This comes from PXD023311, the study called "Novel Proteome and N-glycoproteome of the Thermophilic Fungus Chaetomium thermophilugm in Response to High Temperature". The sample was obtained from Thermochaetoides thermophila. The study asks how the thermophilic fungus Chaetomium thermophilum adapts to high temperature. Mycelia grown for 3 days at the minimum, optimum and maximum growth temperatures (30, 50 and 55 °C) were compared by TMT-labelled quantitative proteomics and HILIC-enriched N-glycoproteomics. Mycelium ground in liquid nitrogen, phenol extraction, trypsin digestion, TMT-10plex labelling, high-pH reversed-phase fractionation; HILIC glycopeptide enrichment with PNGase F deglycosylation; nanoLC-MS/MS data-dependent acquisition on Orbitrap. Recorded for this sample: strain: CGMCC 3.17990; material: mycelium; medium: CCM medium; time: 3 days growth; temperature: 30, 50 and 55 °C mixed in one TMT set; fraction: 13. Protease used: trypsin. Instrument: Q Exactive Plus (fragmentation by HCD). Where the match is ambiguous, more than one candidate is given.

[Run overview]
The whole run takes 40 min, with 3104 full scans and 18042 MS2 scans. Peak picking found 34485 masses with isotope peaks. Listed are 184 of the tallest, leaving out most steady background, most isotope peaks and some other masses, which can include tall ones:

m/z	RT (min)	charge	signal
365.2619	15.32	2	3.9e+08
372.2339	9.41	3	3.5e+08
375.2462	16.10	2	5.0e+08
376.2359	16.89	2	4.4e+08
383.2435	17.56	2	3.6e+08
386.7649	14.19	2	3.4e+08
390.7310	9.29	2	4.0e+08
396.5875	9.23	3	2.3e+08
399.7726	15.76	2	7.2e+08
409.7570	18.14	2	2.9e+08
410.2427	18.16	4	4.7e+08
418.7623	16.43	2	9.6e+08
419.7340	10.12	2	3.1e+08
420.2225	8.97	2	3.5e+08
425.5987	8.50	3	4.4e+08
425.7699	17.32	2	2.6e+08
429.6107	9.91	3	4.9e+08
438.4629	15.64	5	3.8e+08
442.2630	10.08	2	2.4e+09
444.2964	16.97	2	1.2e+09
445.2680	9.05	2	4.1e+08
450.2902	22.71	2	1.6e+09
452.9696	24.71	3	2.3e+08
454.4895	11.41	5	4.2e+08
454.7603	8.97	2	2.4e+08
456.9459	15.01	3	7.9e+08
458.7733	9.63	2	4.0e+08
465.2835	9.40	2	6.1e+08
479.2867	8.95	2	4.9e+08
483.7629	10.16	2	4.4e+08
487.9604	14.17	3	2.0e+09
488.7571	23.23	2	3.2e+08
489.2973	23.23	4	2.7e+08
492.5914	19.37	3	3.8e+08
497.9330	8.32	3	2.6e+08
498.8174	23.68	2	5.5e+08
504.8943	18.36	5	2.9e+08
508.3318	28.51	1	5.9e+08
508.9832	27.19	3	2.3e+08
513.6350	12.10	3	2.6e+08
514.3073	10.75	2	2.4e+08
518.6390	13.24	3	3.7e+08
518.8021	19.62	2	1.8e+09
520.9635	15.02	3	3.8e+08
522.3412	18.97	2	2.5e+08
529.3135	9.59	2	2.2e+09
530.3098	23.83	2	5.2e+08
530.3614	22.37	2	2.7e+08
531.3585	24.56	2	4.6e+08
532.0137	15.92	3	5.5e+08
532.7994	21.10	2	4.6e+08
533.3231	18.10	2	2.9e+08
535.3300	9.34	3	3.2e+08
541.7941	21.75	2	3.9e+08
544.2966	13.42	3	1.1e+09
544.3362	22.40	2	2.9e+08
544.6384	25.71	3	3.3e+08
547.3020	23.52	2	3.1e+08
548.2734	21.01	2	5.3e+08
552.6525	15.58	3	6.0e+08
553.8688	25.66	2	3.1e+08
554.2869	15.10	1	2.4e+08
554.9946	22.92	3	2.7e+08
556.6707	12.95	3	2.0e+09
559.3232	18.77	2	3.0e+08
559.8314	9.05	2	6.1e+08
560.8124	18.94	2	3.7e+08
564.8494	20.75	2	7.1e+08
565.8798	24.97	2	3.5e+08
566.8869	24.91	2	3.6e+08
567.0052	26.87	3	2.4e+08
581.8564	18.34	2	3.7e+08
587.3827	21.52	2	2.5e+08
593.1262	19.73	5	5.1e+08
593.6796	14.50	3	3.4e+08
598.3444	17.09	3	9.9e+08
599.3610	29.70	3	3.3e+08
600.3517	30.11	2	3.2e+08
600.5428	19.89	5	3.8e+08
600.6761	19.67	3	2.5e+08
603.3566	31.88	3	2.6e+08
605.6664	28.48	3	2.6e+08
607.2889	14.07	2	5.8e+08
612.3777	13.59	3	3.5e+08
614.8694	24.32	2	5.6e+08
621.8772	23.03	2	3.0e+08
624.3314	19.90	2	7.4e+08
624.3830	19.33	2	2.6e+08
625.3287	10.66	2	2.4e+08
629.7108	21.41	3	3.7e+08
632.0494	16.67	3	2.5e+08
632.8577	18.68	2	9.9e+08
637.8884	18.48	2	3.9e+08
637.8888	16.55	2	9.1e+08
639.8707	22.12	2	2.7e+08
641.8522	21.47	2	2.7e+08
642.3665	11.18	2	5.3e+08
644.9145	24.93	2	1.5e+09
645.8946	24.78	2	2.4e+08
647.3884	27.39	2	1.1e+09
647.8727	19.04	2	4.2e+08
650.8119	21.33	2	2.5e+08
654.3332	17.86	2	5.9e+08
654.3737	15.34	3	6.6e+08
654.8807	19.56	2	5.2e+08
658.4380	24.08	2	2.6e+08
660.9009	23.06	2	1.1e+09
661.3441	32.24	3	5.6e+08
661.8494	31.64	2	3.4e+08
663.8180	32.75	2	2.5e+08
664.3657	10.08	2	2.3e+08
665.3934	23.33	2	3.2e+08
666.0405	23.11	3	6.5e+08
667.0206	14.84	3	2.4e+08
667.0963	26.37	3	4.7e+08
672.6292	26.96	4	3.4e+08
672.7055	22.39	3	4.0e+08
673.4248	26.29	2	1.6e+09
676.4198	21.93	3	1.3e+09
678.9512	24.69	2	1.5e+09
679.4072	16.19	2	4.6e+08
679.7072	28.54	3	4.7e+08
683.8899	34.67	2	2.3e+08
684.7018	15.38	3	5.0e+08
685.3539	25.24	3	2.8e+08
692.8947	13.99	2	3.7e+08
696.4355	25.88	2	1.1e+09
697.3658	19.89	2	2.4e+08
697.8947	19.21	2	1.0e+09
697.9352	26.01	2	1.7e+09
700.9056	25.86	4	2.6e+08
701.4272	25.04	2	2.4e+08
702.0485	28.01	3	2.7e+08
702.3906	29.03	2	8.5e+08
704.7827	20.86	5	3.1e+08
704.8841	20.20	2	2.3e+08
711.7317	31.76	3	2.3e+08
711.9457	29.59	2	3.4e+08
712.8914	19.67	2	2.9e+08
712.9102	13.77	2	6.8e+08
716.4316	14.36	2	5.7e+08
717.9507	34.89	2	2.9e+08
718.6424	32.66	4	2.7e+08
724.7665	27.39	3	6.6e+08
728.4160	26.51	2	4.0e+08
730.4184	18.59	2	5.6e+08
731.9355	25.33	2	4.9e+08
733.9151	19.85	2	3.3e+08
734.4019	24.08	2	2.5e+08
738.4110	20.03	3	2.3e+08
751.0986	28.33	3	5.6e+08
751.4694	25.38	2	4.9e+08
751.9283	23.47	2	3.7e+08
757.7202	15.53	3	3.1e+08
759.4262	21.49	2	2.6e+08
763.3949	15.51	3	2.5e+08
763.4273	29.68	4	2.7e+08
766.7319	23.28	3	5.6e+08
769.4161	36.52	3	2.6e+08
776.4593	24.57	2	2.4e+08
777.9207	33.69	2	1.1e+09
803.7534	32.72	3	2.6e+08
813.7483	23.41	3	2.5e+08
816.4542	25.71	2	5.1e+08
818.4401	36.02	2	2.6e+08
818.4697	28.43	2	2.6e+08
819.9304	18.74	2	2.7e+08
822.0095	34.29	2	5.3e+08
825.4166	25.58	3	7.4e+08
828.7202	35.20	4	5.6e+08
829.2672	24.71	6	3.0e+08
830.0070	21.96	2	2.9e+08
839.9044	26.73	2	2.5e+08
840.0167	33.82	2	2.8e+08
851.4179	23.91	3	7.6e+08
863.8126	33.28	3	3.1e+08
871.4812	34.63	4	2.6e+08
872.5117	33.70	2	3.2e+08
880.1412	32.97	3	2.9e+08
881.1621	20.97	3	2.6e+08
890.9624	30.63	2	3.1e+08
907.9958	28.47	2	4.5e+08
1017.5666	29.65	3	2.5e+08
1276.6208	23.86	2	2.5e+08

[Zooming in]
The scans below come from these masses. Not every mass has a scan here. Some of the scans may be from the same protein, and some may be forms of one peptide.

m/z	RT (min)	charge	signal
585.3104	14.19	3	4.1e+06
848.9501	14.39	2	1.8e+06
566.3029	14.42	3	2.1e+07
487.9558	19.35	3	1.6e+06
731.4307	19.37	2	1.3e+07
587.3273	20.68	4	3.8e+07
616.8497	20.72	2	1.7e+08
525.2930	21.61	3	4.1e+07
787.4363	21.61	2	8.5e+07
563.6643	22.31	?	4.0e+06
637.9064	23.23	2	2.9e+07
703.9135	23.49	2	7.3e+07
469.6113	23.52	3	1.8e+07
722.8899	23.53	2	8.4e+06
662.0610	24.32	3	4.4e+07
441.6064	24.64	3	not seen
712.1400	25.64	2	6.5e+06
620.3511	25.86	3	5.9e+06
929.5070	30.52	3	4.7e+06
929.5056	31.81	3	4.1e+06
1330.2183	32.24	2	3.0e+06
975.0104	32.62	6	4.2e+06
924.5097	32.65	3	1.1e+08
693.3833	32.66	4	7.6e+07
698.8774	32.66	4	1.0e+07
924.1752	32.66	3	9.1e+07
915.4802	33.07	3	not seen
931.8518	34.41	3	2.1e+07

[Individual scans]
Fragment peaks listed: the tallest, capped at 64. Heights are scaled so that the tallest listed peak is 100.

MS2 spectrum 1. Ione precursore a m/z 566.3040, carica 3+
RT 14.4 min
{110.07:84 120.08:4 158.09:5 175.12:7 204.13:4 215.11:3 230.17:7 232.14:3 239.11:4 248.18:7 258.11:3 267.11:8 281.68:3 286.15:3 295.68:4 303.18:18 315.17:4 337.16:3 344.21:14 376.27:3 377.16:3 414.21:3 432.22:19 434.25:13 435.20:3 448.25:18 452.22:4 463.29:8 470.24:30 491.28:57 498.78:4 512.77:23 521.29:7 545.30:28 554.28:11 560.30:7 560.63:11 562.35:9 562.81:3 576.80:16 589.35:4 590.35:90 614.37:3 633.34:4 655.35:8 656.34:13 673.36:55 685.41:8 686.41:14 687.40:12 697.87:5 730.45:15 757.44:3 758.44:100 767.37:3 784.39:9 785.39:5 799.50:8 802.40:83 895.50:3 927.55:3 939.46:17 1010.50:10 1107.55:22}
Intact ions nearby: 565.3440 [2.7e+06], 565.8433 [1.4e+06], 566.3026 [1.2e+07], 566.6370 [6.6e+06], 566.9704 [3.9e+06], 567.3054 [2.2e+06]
Annotated peaks:
175.12,y1+
232.14,y2+
303.18,y3+
432.22,y4+
545.30,y5+
673.36,y6+
802.40,y7+
939.46,y8+
470.24,y8++
1010.50,y9+
1107.55,y10+
554.28,y10++
344.21,b1+
491.28,b2+
590.35,b3+
687.40,b4+
758.44,b5+
895.50,b6+
448.25,b6++
512.77,b7++
576.80,b8++
633.34,b9++
697.87,b10++
158.09,y1-NH3+
215.11,y2-NH3+
286.15,y3-NH3+
414.21,y4-H2O+
655.35,y6-H2O+
656.34,y6-NH3+
784.39,y7-H2O+
463.29,a2+
562.35,a3+
730.45,a5+
560.30,p-H2O+++
560.63,p-NH3+++
239.11,HE-CO internal
258.11,EQ internal
267.11,HE internal
435.20,PAHE internal
110.07,imm(H)
120.08,imm(F)
230.17,tag ion
Hits:
* (tmt)-NFVPAHEQIEAGR (99%)
From: Formate dehydrogenase (FDH, G0SGU4, Chaetomium thermophilum)

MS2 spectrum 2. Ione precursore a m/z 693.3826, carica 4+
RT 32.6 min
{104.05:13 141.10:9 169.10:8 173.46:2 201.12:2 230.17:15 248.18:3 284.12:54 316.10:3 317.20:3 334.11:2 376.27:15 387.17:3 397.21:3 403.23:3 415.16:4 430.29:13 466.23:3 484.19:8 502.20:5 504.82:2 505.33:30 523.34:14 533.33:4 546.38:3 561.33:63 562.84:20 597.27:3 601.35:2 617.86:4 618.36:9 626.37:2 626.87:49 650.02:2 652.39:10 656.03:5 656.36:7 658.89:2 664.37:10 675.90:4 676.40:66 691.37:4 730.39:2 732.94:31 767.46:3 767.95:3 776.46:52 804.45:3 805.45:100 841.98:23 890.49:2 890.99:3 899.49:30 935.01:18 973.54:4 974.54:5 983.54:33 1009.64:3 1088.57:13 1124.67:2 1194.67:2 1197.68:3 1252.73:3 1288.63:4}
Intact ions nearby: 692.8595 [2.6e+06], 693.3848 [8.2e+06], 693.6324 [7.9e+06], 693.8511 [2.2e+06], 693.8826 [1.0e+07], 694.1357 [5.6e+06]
Annotated peaks:
376.27,y1+
523.34,y2+
652.39,y3+
1009.64,y4+
505.33,y4++
1124.67,y5+
562.84,y5++
1252.73,y6+
626.87,y6++
676.40,y7++
732.94,y8++
776.46,y9++
841.98,y10++
899.49,y11++
935.01,y12++
983.54,y13++
656.03,y13+++
317.20,b1+
430.29,b2+
561.33,b3+
805.45,b5+
973.54,b7+
1088.57,b8+
617.86,y6-H2O++
618.36,y6-NH3++
767.46,y9-H2O++
767.95,y9-NH3++
890.49,y11-H2O++
890.99,y11-NH3++
974.54,y13-H2O++
1288.63,b10-H2O+
533.33,a3+
141.10,PA-CO internal
169.10,PA internal
201.12,SL internal
284.12,PAD internal
316.10,DMS-H2O internal
334.11,DMS internal
397.21,LPAD internal
415.16,PADM internal
502.20,PADMS internal
601.35,QDK(tmt) internal
730.39,QDK(tmt)E internal
104.05,imm(M)
230.17,tag ion
656.36,y13+++ 13C
Hits:
* (tmt)-SLMMLPADMSLVQDK(tmt)EFK(tmt) (99%)
From: Peroxidase (CTHT_0054130, G0SBM7, Chaetomium thermophilum)

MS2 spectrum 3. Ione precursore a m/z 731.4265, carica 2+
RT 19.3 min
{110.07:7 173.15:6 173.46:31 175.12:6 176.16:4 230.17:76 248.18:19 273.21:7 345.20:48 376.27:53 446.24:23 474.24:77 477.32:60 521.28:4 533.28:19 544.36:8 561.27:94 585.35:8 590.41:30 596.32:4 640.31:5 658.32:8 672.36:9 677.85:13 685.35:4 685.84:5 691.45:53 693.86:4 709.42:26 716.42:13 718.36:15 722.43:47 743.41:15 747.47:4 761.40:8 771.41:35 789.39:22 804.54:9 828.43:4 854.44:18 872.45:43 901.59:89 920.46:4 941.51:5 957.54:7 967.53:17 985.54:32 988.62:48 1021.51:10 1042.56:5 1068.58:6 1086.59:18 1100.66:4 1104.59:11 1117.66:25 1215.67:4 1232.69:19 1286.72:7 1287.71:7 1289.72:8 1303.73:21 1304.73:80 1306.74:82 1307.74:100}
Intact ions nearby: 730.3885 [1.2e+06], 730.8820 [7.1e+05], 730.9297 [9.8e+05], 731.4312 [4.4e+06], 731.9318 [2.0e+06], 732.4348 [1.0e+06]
Annotated peaks:
376.27,y1+
477.32,y2+
590.41,y3+
691.45,y4+
804.54,y5+
901.59,y6+
988.62,y7+
1117.66,y8+
345.20,b1+
474.24,b2+
561.27,b3+
658.32,b4+
771.41,b5+
872.45,b6+
985.54,b7+
1086.59,b8+
640.31,b4-H2O+
854.44,b6-H2O+
967.53,b7-H2O+
1068.58,b8-H2O+
446.24,a2+
533.28,a3+
743.41,a5+
957.54,a7+
722.43,p-H2O++
230.17,tag ion
Hits:
* (tmt)-DESPITITK(tmt) (90%)
From: Acylphosphatase-like domain-containing protein (CTHT_0009720, G0S0E4, Chaetomium thermophilum)

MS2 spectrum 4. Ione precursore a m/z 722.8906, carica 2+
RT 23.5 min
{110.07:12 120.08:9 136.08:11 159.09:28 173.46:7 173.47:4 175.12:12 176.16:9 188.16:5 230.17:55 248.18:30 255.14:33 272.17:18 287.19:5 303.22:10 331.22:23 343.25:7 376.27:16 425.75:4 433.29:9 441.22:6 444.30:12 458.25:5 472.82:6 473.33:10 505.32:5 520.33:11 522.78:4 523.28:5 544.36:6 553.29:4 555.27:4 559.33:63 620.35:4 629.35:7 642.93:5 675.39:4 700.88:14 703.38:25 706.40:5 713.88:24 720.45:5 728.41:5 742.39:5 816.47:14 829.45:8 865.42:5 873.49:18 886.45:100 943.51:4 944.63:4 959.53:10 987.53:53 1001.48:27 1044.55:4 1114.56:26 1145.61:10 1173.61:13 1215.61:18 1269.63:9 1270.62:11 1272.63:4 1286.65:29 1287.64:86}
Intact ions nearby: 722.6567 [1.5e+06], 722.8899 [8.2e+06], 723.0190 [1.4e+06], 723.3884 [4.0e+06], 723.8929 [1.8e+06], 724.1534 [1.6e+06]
Annotated peaks:
175.12,y1+
272.17,y2+
458.25,y3+
742.39,y6+
886.45,y8+
1001.48,y9+
1114.56,y10+
331.22,b1+
444.30,b2+
559.33,b3+
703.38,b5+
816.47,b6+
873.49,b7+
987.53,b8+
1173.61,b9+
255.14,y2-NH3+
441.22,y3-NH3+
555.27,y4-NH3+
303.22,a1+
675.39,a5+
959.53,a8+
1145.61,a9+
713.88,p-H2O++
159.09,imm(W)
230.17,tag ion
Hits:
* (tmt)-TLN(deam)GSIGNWPR (99%)
From: Methyltransferase-like protein (CTHT_0058360, G0SCT5, Chaetomium thermophilum)

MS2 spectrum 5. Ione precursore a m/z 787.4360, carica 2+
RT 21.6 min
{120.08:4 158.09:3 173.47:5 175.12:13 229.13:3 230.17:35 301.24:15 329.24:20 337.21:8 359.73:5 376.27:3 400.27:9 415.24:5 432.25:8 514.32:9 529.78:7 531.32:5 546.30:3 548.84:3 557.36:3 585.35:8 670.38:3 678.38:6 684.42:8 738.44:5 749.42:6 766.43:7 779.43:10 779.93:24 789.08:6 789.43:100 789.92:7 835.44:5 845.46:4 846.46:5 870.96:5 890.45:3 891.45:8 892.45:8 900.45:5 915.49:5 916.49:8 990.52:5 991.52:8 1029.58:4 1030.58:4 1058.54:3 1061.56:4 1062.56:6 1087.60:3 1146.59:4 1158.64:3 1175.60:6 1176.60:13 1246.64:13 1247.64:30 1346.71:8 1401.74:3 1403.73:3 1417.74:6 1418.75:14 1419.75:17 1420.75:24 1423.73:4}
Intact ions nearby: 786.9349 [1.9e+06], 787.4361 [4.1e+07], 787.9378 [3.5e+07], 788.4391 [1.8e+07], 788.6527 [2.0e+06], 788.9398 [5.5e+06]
Annotated peaks:
175.12,y1+
546.30,y6+
890.45,y9+
329.24,b1+
400.27,b2+
514.32,b3+
585.35,b4+
684.42,b5+
915.49,b7+
158.09,y1-NH3+
229.13,y2-NH3+
301.24,a1+
557.36,a4+
230.17,tag ion
Hits:
* (tmt)-VANAVC(cam)ALGATAAR (99%)
From: Adenylosuccinate lyase (CTHT_0024020, G0S543, Chaetomium thermophilum)

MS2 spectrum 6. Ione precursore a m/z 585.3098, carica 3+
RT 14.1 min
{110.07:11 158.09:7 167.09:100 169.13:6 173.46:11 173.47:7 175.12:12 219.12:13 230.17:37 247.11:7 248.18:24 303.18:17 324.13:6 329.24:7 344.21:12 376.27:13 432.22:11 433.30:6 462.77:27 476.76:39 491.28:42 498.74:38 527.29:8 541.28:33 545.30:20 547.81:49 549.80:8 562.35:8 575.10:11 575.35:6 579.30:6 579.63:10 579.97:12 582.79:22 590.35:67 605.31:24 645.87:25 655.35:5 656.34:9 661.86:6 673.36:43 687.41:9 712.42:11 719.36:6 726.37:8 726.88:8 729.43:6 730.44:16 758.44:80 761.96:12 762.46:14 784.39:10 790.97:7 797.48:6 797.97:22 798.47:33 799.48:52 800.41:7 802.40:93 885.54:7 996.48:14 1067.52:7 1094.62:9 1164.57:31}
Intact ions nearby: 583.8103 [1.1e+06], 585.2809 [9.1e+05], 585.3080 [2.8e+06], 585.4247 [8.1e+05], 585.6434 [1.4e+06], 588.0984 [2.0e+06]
Relative to scan 1, this peptide measures about 57.02 Da heavier. Recurring here: scan 1's b4+, b5+, y1+, y3+, y4+, y5+, y6+ and y7+. Shifted by that mass, divided by the ion's charge: scan 1's b6++ to 476.76, b7++ to 541.28, b8++ to 605.31, b9++ to 661.86, b10++ to 726.37.
Annotated peaks:
175.12,y1+
303.18,y3+
432.22,y4+
545.30,y5+
673.36,y6+
802.40,y7+
996.48,y8+
498.74,y8++
1067.52,y9+
1164.57,y10+
582.79,y10++
344.21,b1+
491.28,b2+
590.35,b3+
687.41,b4+
758.44,b5+
476.76,b6++
541.28,b7++
605.31,b8++
661.86,b9++
726.37,b10++
158.09,y1-NH3+
655.35,y6-H2O+
656.34,y6-NH3+
784.39,y7-H2O+
562.35,a3+
730.44,a5+
579.30,p-H2O+++
579.63,p-NH3+++
324.13,H(cam)E internal
110.07,imm(H)
230.17,tag ion
579.97,p-NH3+++ 13C
726.88,b10++ 13C
Hits:
* (tmt)-NFVPAH(cam)EQIEAGR (90%)
From: Formate dehydrogenase (FDH, G0SGU4, Chaetomium thermophilum)

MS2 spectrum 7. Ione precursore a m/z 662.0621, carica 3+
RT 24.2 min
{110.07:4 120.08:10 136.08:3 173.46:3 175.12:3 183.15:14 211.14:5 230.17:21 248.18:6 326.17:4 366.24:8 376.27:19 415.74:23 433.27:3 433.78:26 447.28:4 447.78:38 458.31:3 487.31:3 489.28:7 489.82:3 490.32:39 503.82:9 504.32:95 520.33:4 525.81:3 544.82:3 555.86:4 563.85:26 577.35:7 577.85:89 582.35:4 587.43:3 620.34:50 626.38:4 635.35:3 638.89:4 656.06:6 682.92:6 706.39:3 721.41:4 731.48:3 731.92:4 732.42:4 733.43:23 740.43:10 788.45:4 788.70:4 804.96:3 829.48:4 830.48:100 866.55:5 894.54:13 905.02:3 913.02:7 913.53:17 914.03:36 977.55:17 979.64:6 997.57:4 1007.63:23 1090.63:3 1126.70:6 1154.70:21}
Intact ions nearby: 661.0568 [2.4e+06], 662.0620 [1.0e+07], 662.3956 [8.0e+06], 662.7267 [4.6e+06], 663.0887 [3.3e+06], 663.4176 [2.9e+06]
Annotated peaks:
376.27,y1+
620.34,y3+
733.43,y4+
830.48,y5+
415.74,y5++
977.55,y6+
489.28,y6++
1090.63,y7+
587.43,b1+
731.48,b3+
366.24,b3++
894.54,b4+
447.78,b4++
1007.63,b5+
504.32,b5++
1154.70,b6+
577.85,b6++
626.38,b7++
682.92,b8++
740.43,b9++
804.96,b10++
487.31,y2-H2O+
731.92,b9-NH3++
866.55,a4+
1126.70,a6+
656.06,p-H2O+++
183.15,PI-CO internal
211.14,PI internal
326.17,PID internal
120.08,imm(F)
136.08,imm(Y)
230.17,tag ion
732.42,b9-NH3++ 13C
Hits:
* (tmt)-K(tmt)GSYLFPIDEK(tmt) (99%)
From: Methyltransferase-like protein (CTHT_0058360, G0SCT5, Chaetomium thermophilum)

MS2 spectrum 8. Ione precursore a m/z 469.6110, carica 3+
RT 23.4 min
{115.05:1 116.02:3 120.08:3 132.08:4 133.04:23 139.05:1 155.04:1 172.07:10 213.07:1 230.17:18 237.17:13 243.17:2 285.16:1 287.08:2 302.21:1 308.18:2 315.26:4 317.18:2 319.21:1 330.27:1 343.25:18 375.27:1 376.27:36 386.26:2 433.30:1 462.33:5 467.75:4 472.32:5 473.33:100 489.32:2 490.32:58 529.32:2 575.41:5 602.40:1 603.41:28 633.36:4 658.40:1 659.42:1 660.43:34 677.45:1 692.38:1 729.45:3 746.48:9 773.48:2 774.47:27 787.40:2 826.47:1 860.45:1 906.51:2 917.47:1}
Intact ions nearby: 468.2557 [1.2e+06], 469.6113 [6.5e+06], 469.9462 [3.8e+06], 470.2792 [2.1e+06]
Annotated peaks:
376.27,y1+
473.33,y2+
237.17,y2++
633.36,y3+
317.18,y3++
343.25,b1+
490.32,b2+
603.41,b3+
660.43,b4+
774.47,b5+
787.40,y5-NH3+
917.47,b6-NH3+
315.26,a1+
462.33,a2+
575.41,a3+
746.48,a5+
172.07,GN internal
285.16,IGN internal
120.08,imm(F)
133.04,imm(C(cam))
230.17,tag ion
Hits:
* (tmt)-LFIGNC(cam)PK(tmt) (99%)
From: Adenylosuccinate lyase (CTHT_0024020, G0S543, Chaetomium thermophilum)

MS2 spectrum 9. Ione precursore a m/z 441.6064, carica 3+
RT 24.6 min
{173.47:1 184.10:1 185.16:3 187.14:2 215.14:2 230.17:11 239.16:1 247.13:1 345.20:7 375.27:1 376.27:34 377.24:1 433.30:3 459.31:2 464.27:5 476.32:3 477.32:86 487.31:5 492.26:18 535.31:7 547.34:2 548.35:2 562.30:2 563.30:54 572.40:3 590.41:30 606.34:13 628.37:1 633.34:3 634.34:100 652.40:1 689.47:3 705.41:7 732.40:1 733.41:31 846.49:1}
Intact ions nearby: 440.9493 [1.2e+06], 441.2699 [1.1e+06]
Annotated peaks:
376.27,y1+
477.32,y2+
239.16,y2++
590.41,y3+
689.47,y4+
345.20,b1+
492.26,b2+
563.30,b3+
634.34,b4+
733.41,b5+
846.49,b6+
459.31,y2-H2O+
572.40,y3-H2O+
464.27,a2+
535.31,a3+
606.34,a4+
705.41,a5+
187.14,IT-CO internal
215.14,IT internal
230.17,tag ion
Hits:
* (tmt)-DFAAVITK(tmt) (99%)
From: Peroxidase (CTHT_0054130, G0SBM7, Chaetomium thermophilum)

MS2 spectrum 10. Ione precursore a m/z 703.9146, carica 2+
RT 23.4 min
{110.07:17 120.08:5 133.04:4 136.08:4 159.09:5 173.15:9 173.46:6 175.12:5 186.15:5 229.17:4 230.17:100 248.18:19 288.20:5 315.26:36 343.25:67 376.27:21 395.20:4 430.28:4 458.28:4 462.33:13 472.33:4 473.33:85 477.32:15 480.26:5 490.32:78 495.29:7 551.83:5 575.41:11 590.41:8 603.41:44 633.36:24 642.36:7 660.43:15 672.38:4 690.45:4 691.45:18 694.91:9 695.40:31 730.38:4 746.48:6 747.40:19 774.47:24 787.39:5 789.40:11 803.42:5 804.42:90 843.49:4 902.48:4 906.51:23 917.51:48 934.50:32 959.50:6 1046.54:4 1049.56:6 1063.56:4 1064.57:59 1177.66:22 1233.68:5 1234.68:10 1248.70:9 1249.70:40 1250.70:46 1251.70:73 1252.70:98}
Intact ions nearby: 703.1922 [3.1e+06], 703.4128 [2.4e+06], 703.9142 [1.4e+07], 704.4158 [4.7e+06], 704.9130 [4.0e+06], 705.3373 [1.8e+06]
Same neutral mass as scan 8, in a different charge state and at about the same time. Recurring here: scan 8's b1+, b2+, b3+, b4+, b5+, y1+, y2+ and y3+.
Annotated peaks:
376.27,y1+
473.33,y2+
633.36,y3+
747.40,y4+
804.42,y5+
917.51,y6+
1064.57,y7+
343.25,b1+
490.32,b2+
603.41,b3+
660.43,b4+
774.47,b5+
934.50,b6+
730.38,y4-NH3+
787.39,y5-NH3+
315.26,a1+
462.33,a2+
575.41,a3+
746.48,a5+
906.51,a6+
694.91,p-H2O++
695.40,p-NH3++
120.08,imm(F)
133.04,imm(C(cam))
230.17,tag ion
Hits:
* (tmt)-LFIGNC(cam)PK(tmt) (99%)
From: Adenylosuccinate lyase (CTHT_0024020, G0S543, Chaetomium thermophilum)

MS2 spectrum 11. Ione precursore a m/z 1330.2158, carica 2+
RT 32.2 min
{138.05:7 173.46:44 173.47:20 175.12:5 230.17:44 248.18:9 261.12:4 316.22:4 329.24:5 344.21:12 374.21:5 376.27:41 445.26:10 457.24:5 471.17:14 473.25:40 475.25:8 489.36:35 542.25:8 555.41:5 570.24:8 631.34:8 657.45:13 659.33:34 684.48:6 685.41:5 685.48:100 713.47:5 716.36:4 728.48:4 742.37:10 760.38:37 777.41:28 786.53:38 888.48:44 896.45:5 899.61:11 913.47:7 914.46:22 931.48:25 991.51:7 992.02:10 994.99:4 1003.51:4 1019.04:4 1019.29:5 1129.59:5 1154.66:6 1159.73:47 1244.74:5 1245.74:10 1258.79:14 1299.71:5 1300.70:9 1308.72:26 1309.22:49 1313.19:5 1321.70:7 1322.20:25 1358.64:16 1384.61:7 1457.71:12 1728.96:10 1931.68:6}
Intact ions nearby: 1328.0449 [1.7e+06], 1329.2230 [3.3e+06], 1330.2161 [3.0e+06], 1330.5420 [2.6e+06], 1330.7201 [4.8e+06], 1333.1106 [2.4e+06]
Annotated peaks: none made
Hits: unknown

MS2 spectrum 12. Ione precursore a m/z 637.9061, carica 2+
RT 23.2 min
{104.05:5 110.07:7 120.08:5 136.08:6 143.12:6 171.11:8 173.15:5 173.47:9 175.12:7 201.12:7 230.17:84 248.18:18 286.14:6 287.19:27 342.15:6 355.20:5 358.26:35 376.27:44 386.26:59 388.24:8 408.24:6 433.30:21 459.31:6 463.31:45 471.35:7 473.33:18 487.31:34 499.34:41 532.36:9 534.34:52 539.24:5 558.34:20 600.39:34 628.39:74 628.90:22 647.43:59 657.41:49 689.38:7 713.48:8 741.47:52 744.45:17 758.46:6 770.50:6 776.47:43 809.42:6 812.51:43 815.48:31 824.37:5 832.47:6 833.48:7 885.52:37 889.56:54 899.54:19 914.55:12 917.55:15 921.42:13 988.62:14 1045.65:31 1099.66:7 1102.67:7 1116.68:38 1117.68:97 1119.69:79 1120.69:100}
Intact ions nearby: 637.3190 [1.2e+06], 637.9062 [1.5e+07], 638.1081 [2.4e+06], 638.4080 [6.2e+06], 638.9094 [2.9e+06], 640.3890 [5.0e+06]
Annotated peaks:
376.27,y1+
463.31,y2+
534.34,y3+
647.43,y4+
776.47,y5+
889.56,y6+
988.62,y7+
287.19,b1+
386.26,b2+
499.34,b3+
741.47,b5+
812.51,b6+
899.54,b7+
758.46,y5-H2O+
358.26,a2+
471.35,a3+
713.48,a5+
628.90,p-H2O++
230.17,tag ion
Hits:
* (tmt)-GVLELASK(tmt) (99%)
From: Acylphosphatase-like domain-containing protein (CTHT_0009720, G0S0E4, Chaetomium thermophilum)

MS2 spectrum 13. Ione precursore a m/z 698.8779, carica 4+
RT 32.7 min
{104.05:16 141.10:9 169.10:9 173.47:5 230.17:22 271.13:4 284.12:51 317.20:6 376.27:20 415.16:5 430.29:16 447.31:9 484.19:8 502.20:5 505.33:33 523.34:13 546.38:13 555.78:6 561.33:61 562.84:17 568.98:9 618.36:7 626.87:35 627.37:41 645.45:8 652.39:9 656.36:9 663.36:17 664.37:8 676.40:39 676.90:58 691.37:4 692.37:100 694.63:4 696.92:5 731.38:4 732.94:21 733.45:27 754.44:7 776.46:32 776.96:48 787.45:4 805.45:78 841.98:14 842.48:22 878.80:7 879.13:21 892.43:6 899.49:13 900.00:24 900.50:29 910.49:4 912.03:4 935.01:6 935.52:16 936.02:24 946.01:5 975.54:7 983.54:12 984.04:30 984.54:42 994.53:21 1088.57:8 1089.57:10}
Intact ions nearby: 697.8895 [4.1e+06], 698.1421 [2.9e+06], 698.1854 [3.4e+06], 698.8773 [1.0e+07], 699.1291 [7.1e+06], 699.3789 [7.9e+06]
Relative to scan 2, this peptide measures about 21.98 Da heavier. Recurring here: that scan's y3+, y4++, y5++, y6++, y7++, y8++, y9++ and y10++. Shifted by that mass, divided by the ion's charge: that scan's y11++ to 910.49, y12++ to 946.01, y13++ to 994.53, y13+++ to 663.36.
Annotated peaks:
376.27,y1+
523.34,y2+
652.39,y3+
505.33,y4++
562.84,y5++
626.87,y6++
676.40,y7++
732.94,y8++
776.46,y9++
841.98,y10++
910.49,y11++
946.01,y12++
994.53,y13++
663.36,y13+++
317.20,b1+
430.29,b2+
561.33,b3+
692.37,b4+
805.45,b5+
618.36,y6-NH3++
664.37,a4+
694.63,p-NH3++++
141.10,PA-CO internal
169.10,PA internal
104.05,imm(M)
230.17,tag ion
627.37,y6++ 13C
676.90,y7++ 13C
733.45,y8++ 13C
776.96,y9++ 13C
842.48,y10++ 13C
Hits:
* (tmt)-SLMMLPADMSLVQDK(tmt)EFK(tmt) with a sodium ion in place of a proton (+21.982 Da) (unlocalised) (90%)
From: Peroxidase (CTHT_0054130, G0SBM7, Chaetomium thermophilum)

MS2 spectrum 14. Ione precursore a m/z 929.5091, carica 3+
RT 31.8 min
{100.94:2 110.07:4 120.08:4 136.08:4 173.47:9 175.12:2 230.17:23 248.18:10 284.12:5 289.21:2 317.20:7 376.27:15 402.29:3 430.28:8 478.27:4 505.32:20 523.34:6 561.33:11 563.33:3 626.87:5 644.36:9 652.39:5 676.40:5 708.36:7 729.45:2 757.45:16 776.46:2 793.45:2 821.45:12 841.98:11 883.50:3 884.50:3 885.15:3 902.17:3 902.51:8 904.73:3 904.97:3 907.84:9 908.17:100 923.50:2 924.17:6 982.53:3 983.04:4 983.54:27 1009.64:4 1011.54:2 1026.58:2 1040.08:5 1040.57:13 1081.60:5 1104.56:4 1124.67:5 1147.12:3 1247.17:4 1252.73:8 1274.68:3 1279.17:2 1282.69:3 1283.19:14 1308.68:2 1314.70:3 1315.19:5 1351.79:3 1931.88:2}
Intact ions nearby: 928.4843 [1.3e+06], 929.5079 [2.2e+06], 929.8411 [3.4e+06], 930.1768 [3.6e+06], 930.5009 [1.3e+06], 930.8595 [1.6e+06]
Relative to scan 2, this peptide measures about 16.00 Da heavier. Recurring here: scan 2's y4++, y5+, y6+, y6++, y7++, y9++, y10++ and y13++. Shifted by that mass: that scan's b5+ to 821.45, b8+ to 1104.56.
Annotated peaks:
376.27,y1+
523.34,y2+
652.39,y3+
1009.64,y4+
505.32,y4++
1124.67,y5+
1252.73,y6+
626.87,y6++
1351.79,y7+
676.40,y7++
776.46,y9++
841.98,y10++
983.54,y13++
1040.08,y14++
317.20,b1+
430.28,b2+
561.33,b3+
708.36,b4+
821.45,b5+
1104.56,b8+
644.36,b4-CH4SO+
757.45,b5-CH4SO+
289.21,a1+
402.29,a2+
793.45,a5+
908.17,p-CH4SO+++
923.50,p-H2O+++
284.12,PAD internal
120.08,imm(F)
230.17,tag ion
Hits:
* (tmt)-SLMM(ox)LPADMSLVQDK(tmt)EFK(tmt) (98%)
From: Peroxidase (CTHT_0054130, G0SBM7, Chaetomium thermophilum)

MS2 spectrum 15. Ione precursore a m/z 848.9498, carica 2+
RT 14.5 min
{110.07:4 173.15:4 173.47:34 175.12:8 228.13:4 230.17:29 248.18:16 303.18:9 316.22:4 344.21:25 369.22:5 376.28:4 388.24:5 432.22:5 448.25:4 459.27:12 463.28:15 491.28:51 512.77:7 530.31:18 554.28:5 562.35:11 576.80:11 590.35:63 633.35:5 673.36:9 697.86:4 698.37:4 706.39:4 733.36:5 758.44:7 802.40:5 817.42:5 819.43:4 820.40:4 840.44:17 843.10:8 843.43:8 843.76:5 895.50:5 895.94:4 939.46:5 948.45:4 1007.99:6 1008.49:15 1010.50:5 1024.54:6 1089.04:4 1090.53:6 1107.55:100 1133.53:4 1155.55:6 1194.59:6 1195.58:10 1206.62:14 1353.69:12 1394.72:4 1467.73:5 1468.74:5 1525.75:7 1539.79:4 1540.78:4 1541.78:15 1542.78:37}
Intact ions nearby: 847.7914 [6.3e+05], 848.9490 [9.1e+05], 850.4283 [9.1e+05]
The same neutral mass as scan 1, at another charge and at about the same time. The peaks in common include scan 1's y3+, y4+, y6+, y7+, y8+, y9+, y10+ and y10++.
Annotated peaks:
175.12,y1+
303.18,y3+
432.22,y4+
673.36,y6+
802.40,y7+
939.46,y8+
1010.50,y9+
1107.55,y10+
554.28,y10++
1206.62,y11+
1353.69,y12+
344.21,b1+
491.28,b2+
590.35,b3+
758.44,b5+
895.50,b6+
448.25,b6++
1024.54,b7+
512.77,b7++
576.80,b8++
633.35,b9++
1394.72,b10+
697.86,b10++
1090.53,y10-NH3+
316.22,a1+
463.28,a2+
562.35,a3+
840.44,p-NH3++
110.07,imm(H)
230.17,tag ion
698.37,b10++ 13C
Hits:
* (tmt)-NFVPAHEQIEAGR (99%)
From: Formate dehydrogenase (FDH, G0SGU4, Chaetomium thermophilum)

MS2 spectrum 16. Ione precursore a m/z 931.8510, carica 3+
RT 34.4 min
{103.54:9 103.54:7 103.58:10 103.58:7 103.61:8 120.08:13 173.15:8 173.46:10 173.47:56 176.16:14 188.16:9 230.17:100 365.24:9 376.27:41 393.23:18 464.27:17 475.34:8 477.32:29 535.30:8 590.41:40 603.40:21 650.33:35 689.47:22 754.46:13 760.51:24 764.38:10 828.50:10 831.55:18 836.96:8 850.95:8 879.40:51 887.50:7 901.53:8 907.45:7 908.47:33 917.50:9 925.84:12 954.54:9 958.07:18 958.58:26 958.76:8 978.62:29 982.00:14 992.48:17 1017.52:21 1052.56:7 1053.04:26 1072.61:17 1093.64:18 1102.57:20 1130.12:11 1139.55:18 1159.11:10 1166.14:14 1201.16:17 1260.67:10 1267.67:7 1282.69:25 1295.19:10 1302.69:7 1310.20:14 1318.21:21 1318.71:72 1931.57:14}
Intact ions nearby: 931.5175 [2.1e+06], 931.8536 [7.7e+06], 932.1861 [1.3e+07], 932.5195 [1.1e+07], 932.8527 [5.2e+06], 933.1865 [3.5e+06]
Annotated peaks:
376.27,y1+
477.32,y2+
590.41,y3+
689.47,y4+
760.51,y5+
831.55,y6+
978.62,y7+
754.46,y9++
901.53,y11++
958.07,y12++
1072.61,y14++
1130.12,y15++
1201.16,y17++
393.23,b1+
464.27,b2+
535.30,b3+
650.33,b4+
764.38,b5+
879.40,b6+
992.48,b7+
1139.55,b8+
908.47,b11++
982.00,b12++
1017.52,b13++
1053.04,b14++
1102.57,b15++
1159.11,b16++
365.24,a1+
925.84,p-H2O+++
120.08,imm(F)
230.17,tag ion
958.58,y12++ 13C
Hits:
* (tmt)-YAADNDLFFK(tmt)D(cam)FAAVITK(tmt) (30%)
From: Peroxidase (CTHT_0054130, G0SBM7, Chaetomium thermophilum), if the peptide is right

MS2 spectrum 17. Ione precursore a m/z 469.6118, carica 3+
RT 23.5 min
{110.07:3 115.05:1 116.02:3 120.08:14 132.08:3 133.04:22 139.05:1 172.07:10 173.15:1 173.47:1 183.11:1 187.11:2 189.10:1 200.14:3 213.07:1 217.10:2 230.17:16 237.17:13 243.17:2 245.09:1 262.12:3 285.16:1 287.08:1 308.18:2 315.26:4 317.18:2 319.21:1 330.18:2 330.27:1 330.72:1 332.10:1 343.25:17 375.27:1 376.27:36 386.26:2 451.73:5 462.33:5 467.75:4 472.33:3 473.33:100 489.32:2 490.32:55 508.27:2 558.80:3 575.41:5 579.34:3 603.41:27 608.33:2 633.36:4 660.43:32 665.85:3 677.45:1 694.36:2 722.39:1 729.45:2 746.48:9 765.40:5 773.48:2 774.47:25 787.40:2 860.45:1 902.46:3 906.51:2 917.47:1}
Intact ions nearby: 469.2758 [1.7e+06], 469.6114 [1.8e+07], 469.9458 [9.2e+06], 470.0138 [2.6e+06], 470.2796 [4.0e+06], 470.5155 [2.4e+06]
Same neutral mass as scan 10, at another charge and at about the same time. The peaks in common include scan 10's b1+, b2+, b3+, b4+, b5+, y1+, y2+ and y3+.
Annotated peaks:
376.27,y1+
473.33,y2+
237.17,y2++
633.36,y3+
317.18,y3++
343.25,b1+
490.32,b2+
603.41,b3+
660.43,b4+
774.47,b5+
787.40,y5-NH3+
917.47,b6-NH3+
315.26,a1+
462.33,a2+
575.41,a3+
746.48,a5+
172.07,GN internal
285.16,IGN internal
332.10,GNC(cam) internal
120.08,imm(F)
133.04,imm(C(cam))
230.17,tag ion
Hits:
* (tmt)-LFIGNC(cam)PK(tmt) (99%)
From: Adenylosuccinate lyase (CTHT_0024020, G0S543, Chaetomium thermophilum)

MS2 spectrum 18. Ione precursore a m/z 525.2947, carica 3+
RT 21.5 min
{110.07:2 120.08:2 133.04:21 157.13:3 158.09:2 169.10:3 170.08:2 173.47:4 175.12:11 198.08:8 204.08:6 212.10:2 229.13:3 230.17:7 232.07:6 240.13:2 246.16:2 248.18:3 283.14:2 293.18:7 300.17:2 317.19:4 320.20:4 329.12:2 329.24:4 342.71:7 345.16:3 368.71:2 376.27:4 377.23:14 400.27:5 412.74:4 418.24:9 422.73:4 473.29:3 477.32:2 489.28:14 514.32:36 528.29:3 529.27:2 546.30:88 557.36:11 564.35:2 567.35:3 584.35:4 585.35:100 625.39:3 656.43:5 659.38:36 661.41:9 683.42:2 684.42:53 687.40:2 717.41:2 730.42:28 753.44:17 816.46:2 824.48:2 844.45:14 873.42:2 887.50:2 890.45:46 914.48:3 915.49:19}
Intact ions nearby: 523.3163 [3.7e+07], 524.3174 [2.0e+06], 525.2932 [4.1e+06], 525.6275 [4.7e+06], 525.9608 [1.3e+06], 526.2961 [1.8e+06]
Same neutral mass as scan 5, in a different charge state and at about the same time. The peaks in common include that scan's b2+, b3+, b4+, b5+, b7+, y1+, y6+ and y9+.
Annotated peaks:
175.12,y1+
246.16,y2+
317.19,y3+
418.24,y4+
489.28,y5+
546.30,y6+
659.38,y7+
730.42,y8+
890.45,y9+
329.24,b1+
400.27,b2+
514.32,b3+
585.35,b4+
684.42,b5+
844.45,b6+
915.49,b7+
158.09,y1-NH3+
229.13,y2-NH3+
300.17,y3-NH3+
528.29,y6-H2O+
529.27,y6-NH3+
873.42,y9-NH3+
567.35,b4-H2O+
557.36,a4+
656.43,a5+
816.46,a6+
887.50,a7+
204.08,C(cam)A-CO internal
232.07,C(cam)A internal
345.16,C(cam)AL internal
133.04,imm(C(cam))
230.17,tag ion
Hits:
* (tmt)-VANAVC(cam)ALGATAAR (99%)
From: Adenylosuccinate lyase (CTHT_0024020, G0S543, Chaetomium thermophilum)

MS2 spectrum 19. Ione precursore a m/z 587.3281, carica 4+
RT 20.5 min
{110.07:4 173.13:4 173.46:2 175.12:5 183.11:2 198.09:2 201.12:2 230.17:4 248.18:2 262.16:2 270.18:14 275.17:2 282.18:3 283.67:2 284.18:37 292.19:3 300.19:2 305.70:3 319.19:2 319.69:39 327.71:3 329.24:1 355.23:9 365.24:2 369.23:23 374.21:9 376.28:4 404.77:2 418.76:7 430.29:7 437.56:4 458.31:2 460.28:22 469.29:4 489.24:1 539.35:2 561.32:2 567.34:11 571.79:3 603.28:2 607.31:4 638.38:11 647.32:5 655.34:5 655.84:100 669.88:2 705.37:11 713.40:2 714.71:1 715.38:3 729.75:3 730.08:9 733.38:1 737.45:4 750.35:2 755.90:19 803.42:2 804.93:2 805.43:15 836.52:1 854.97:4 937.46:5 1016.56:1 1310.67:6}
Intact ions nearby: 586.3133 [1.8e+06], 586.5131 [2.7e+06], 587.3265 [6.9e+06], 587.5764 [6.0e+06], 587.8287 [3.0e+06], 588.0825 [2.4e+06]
Annotated peaks: none made
Hits: not identified

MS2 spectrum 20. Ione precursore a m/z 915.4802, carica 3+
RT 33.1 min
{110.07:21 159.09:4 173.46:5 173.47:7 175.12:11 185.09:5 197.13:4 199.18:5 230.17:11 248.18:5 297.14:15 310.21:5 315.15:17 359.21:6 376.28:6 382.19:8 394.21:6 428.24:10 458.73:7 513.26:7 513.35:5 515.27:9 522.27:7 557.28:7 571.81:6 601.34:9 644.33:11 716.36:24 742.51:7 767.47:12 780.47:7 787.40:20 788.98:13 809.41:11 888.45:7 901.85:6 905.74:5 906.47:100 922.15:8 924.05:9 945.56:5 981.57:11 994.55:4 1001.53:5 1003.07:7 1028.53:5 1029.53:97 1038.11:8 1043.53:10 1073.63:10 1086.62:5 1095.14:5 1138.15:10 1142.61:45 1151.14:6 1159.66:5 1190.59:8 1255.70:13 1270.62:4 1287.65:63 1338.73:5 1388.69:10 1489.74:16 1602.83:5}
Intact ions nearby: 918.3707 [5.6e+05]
Annotated peaks:
175.12,y1+
809.41,y7+
906.47,y8+
1043.53,y9+
522.27,y9++
1190.59,y10+
1287.65,y11+
644.33,y11++
1388.69,y12+
1489.74,y13+
1602.83,y14+
359.21,b1+
601.34,b3+
716.36,b4+
787.40,b5+
1029.53,b7+
1142.61,b8+
1255.70,b9+
888.45,y8-H2O+
513.26,y9-H2O++
1270.62,y11-NH3+
1338.73,b10-H2O+
1001.53,a7+
382.19,PFH internal
110.07,imm(H)
230.17,tag ion
Hits:
* (tmt)-ELEDAEIIITTPFHPGYLTAER (99%)
From: Formate dehydrogenase (FDH, G0SGU4, Chaetomium thermophilum)

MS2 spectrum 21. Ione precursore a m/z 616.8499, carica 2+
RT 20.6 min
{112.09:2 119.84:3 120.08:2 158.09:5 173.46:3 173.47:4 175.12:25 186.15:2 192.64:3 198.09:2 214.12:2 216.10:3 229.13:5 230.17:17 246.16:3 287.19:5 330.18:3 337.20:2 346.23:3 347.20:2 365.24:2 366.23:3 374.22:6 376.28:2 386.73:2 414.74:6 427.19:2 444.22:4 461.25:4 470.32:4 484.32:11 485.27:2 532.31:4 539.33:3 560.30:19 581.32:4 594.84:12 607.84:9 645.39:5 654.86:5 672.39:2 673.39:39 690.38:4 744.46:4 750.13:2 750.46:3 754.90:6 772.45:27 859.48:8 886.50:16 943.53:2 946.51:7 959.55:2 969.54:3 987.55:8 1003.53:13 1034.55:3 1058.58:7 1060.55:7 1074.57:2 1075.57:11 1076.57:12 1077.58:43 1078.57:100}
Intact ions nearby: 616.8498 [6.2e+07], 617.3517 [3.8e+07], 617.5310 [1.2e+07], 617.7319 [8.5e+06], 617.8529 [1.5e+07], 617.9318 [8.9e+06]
Annotated peaks:
175.12,y1+
246.16,y2+
347.20,y3+
461.25,y4+
859.48,y7+
946.51,y8+
287.19,b1+
374.22,b2+
560.30,b3+
673.39,b4+
772.45,b5+
886.50,b6+
987.55,b7+
1058.58,b8+
158.09,y1-NH3+
229.13,y2-NH3+
330.18,y3-NH3+
444.22,y4-NH3+
969.54,b7-H2O+
346.23,a2+
532.31,a3+
645.39,a4+
744.46,a5+
959.55,a7+
607.84,p-H2O++
112.09,imm(R-NH3)
230.17,tag ion
Hits:
* (tmt)-GSWLVNTAR (99%)
From: Formate dehydrogenase (FDH, G0SGU4, Chaetomium thermophilum)

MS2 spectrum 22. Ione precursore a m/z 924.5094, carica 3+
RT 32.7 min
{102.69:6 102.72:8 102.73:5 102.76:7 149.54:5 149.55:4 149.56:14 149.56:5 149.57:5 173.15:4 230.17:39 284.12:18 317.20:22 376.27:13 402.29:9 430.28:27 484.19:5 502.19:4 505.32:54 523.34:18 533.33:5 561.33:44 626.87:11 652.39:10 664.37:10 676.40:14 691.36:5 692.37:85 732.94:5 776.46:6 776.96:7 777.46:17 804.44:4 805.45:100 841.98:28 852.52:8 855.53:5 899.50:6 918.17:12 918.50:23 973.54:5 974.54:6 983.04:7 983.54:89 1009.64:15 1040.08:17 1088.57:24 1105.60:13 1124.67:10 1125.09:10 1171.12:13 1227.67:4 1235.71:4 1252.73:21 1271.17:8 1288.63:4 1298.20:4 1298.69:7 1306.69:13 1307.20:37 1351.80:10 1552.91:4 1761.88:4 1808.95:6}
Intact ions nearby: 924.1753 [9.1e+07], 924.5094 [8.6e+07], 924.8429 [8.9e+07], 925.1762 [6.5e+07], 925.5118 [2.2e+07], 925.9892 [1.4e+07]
Annotated peaks:
376.27,y1+
523.34,y2+
652.39,y3+
1009.64,y4+
505.32,y4++
1124.67,y5+
1252.73,y6+
626.87,y6++
1351.80,y7+
676.40,y7++
732.94,y8++
776.46,y9++
841.98,y10++
899.50,y11++
983.54,y13++
1040.08,y14++
1105.60,y15++
1171.12,y16++
1227.67,y17++
317.20,b1+
430.28,b2+
561.33,b3+
692.37,b4+
805.45,b5+
973.54,b7+
1088.57,b8+
1761.88,b14+
1235.71,y6-NH3+
974.54,y13-H2O++
1288.63,b10-H2O+
402.29,a2+
533.33,a3+
664.37,a4+
777.46,a5+
918.17,p-H2O+++
918.50,p-NH3+++
284.12,PAD internal
502.19,PADMS internal
230.17,tag ion
776.96,y9++ 13C
Hits:
* (tmt)-SLMMLPADMSLVQDK(tmt)EFK(tmt) as its M+1 isotope (99%)
From: Peroxidase (CTHT_0054130, G0SBM7, Chaetomium thermophilum)

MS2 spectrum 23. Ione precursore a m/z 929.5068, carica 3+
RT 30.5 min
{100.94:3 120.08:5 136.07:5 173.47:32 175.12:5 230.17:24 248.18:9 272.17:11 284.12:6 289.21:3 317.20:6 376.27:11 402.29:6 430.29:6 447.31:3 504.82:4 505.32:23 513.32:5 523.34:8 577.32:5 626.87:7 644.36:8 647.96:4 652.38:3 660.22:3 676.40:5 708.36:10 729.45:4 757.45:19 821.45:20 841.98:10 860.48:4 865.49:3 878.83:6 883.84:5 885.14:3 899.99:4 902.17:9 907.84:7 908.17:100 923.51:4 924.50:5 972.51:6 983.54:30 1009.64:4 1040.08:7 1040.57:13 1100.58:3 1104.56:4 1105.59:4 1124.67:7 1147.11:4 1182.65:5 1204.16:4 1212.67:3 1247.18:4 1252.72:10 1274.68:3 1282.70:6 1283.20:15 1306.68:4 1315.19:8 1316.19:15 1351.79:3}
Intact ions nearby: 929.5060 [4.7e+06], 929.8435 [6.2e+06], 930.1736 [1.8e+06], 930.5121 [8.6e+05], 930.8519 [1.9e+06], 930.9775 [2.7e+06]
The same precursor as scan 14. A modification may sit on another residue here, which would move the fragments between the two sites. Shared peaks include scan 14's y5+, y6+, y6++, y7+, y7++, y10++, y13++ and y14++.
Annotated peaks:
376.27,y1+
523.34,y2+
652.38,y3+
1009.64,y4+
505.32,y4++
1124.67,y5+
1252.72,y6+
626.87,y6++
1351.79,y7+
676.40,y7++
841.98,y10++
983.54,y13++
1040.08,y14++
1105.59,y15++
317.20,b1+
430.29,b2+
577.32,b3+
708.36,b4+
821.45,b5+
1104.56,b8+
513.32,b3-CH4SO+
644.36,b4-CH4SO+
757.45,b5-CH4SO+
289.21,a1+
402.29,a2+
908.17,p-CH4SO+++
923.51,p-H2O+++
284.12,PAD internal
120.08,imm(F)
230.17,tag ion
1040.57,y14++ 13C
Hits:
* (tmt)-SLM(ox)MLPADMSLVQDK(tmt)EFK(tmt) (98%)
From: Peroxidase (CTHT_0054130, G0SBM7, Chaetomium thermophilum)

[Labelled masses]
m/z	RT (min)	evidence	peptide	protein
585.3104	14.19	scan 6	(tmt)-NFVPAH(cam)EQIEAGR	FDH
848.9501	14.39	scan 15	(tmt)-NFVPAHEQIEAGR	FDH
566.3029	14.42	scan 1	(tmt)-NFVPAHEQIEAGR	FDH
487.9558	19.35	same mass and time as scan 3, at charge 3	(tmt)-DESPITITK(tmt)	Acylphosphatase-like domain-containing protein (G0S0E4)
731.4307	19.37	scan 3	(tmt)-DESPITITK(tmt)	Acylphosphatase-like domain-containing protein (G0S0E4)
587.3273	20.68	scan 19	unassigned	-
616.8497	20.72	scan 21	(tmt)-GSWLVNTAR	FDH
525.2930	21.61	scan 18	(tmt)-VANAVC(cam)ALGATAAR	Adenylosuccinate lyase (G0S543)
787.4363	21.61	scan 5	(tmt)-VANAVC(cam)ALGATAAR	Adenylosuccinate lyase (G0S543)
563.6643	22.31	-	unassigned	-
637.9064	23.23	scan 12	(tmt)-GVLELASK(tmt)	Acylphosphatase-like domain-containing protein (G0S0E4)
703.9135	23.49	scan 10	(tmt)-LFIGNC(cam)PK(tmt)	Adenylosuccinate lyase (G0S543)
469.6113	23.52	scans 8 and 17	(tmt)-LFIGNC(cam)PK(tmt)	Adenylosuccinate lyase (G0S543)
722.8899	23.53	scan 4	(tmt)-TLN(deam)GSIGNWPR	Methyltransferase-like protein (G0SCT5)
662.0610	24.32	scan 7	(tmt)-K(tmt)GSYLFPIDEK(tmt)	Methyltransferase-like protein (G0SCT5)
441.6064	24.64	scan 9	(tmt)-DFAAVITK(tmt)	Peroxidase (G0SBM7)
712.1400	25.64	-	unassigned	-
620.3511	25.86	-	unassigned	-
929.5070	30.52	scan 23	(tmt)-SLM(ox)MLPADMSLVQDK(tmt)EFK(tmt)	Peroxidase (G0SBM7)
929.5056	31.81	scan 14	(tmt)-SLMM(ox)LPADMSLVQDK(tmt)EFK(tmt)	Peroxidase (G0SBM7)
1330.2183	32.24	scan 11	unassigned	-
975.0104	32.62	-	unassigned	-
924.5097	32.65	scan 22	(tmt)-SLMMLPADMSLVQDK(tmt)EFK(tmt) as its M+1 isotope	Peroxidase (G0SBM7)
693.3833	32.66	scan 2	(tmt)-SLMMLPADMSLVQDK(tmt)EFK(tmt)	Peroxidase (G0SBM7)
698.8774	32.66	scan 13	(tmt)-SLMMLPADMSLVQDK(tmt)EFK(tmt) with a sodium ion in place of a proton (+21.982 Da) (unlocalised)	Peroxidase (G0SBM7)
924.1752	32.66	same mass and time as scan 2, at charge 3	(tmt)-SLMMLPADMSLVQDK(tmt)EFK(tmt)	Peroxidase (G0SBM7)
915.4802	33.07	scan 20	(tmt)-ELEDAEIIITTPFHPGYLTAER	FDH
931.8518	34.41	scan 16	(tmt)-YAADNDLFFK(tmt)D(cam)FAAVITK(tmt) (only a guess)	Peroxidase (G0SBM7), if the peptide is right

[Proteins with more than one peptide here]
- Scans 1, 6, 15, 20 and 21: 3 peptides of Formate dehydrogenase (FDH, G0SGU4, Chaetomium thermophilum). These scans cover residues 58-79, 138-150 and 251-259 of its 370 residues.
- Scans 2, 9, 13, 14, 22 and 23: 2 peptides of Peroxidase (CTHT_0054130, G0SBM7, Chaetomium thermophilum). These scans cover residues 293-310 and 326-333 of its 355 residues. Scan 16 may belong here too.
- Scans 3 and 12: 2 peptides of Acylphosphatase-like domain-containing protein (CTHT_0009720, G0S0E4, Chaetomium thermophilum). These scans cover residues 74-81 and 148-156 of its 554 residues.
- Scans 4 and 7: 2 peptides of Methyltransferase-like protein (CTHT_0058360, G0SCT5, Chaetomium thermophilum). These scans cover residues 35-45 and 143-153 of its 301 residues.
- Scans 5, 8, 10, 17 and 18: 2 peptides of Adenylosuccinate lyase (CTHT_0024020, G0S543, Chaetomium thermophilum). These scans cover residues 247-260 and 444-451 of its 482 residues.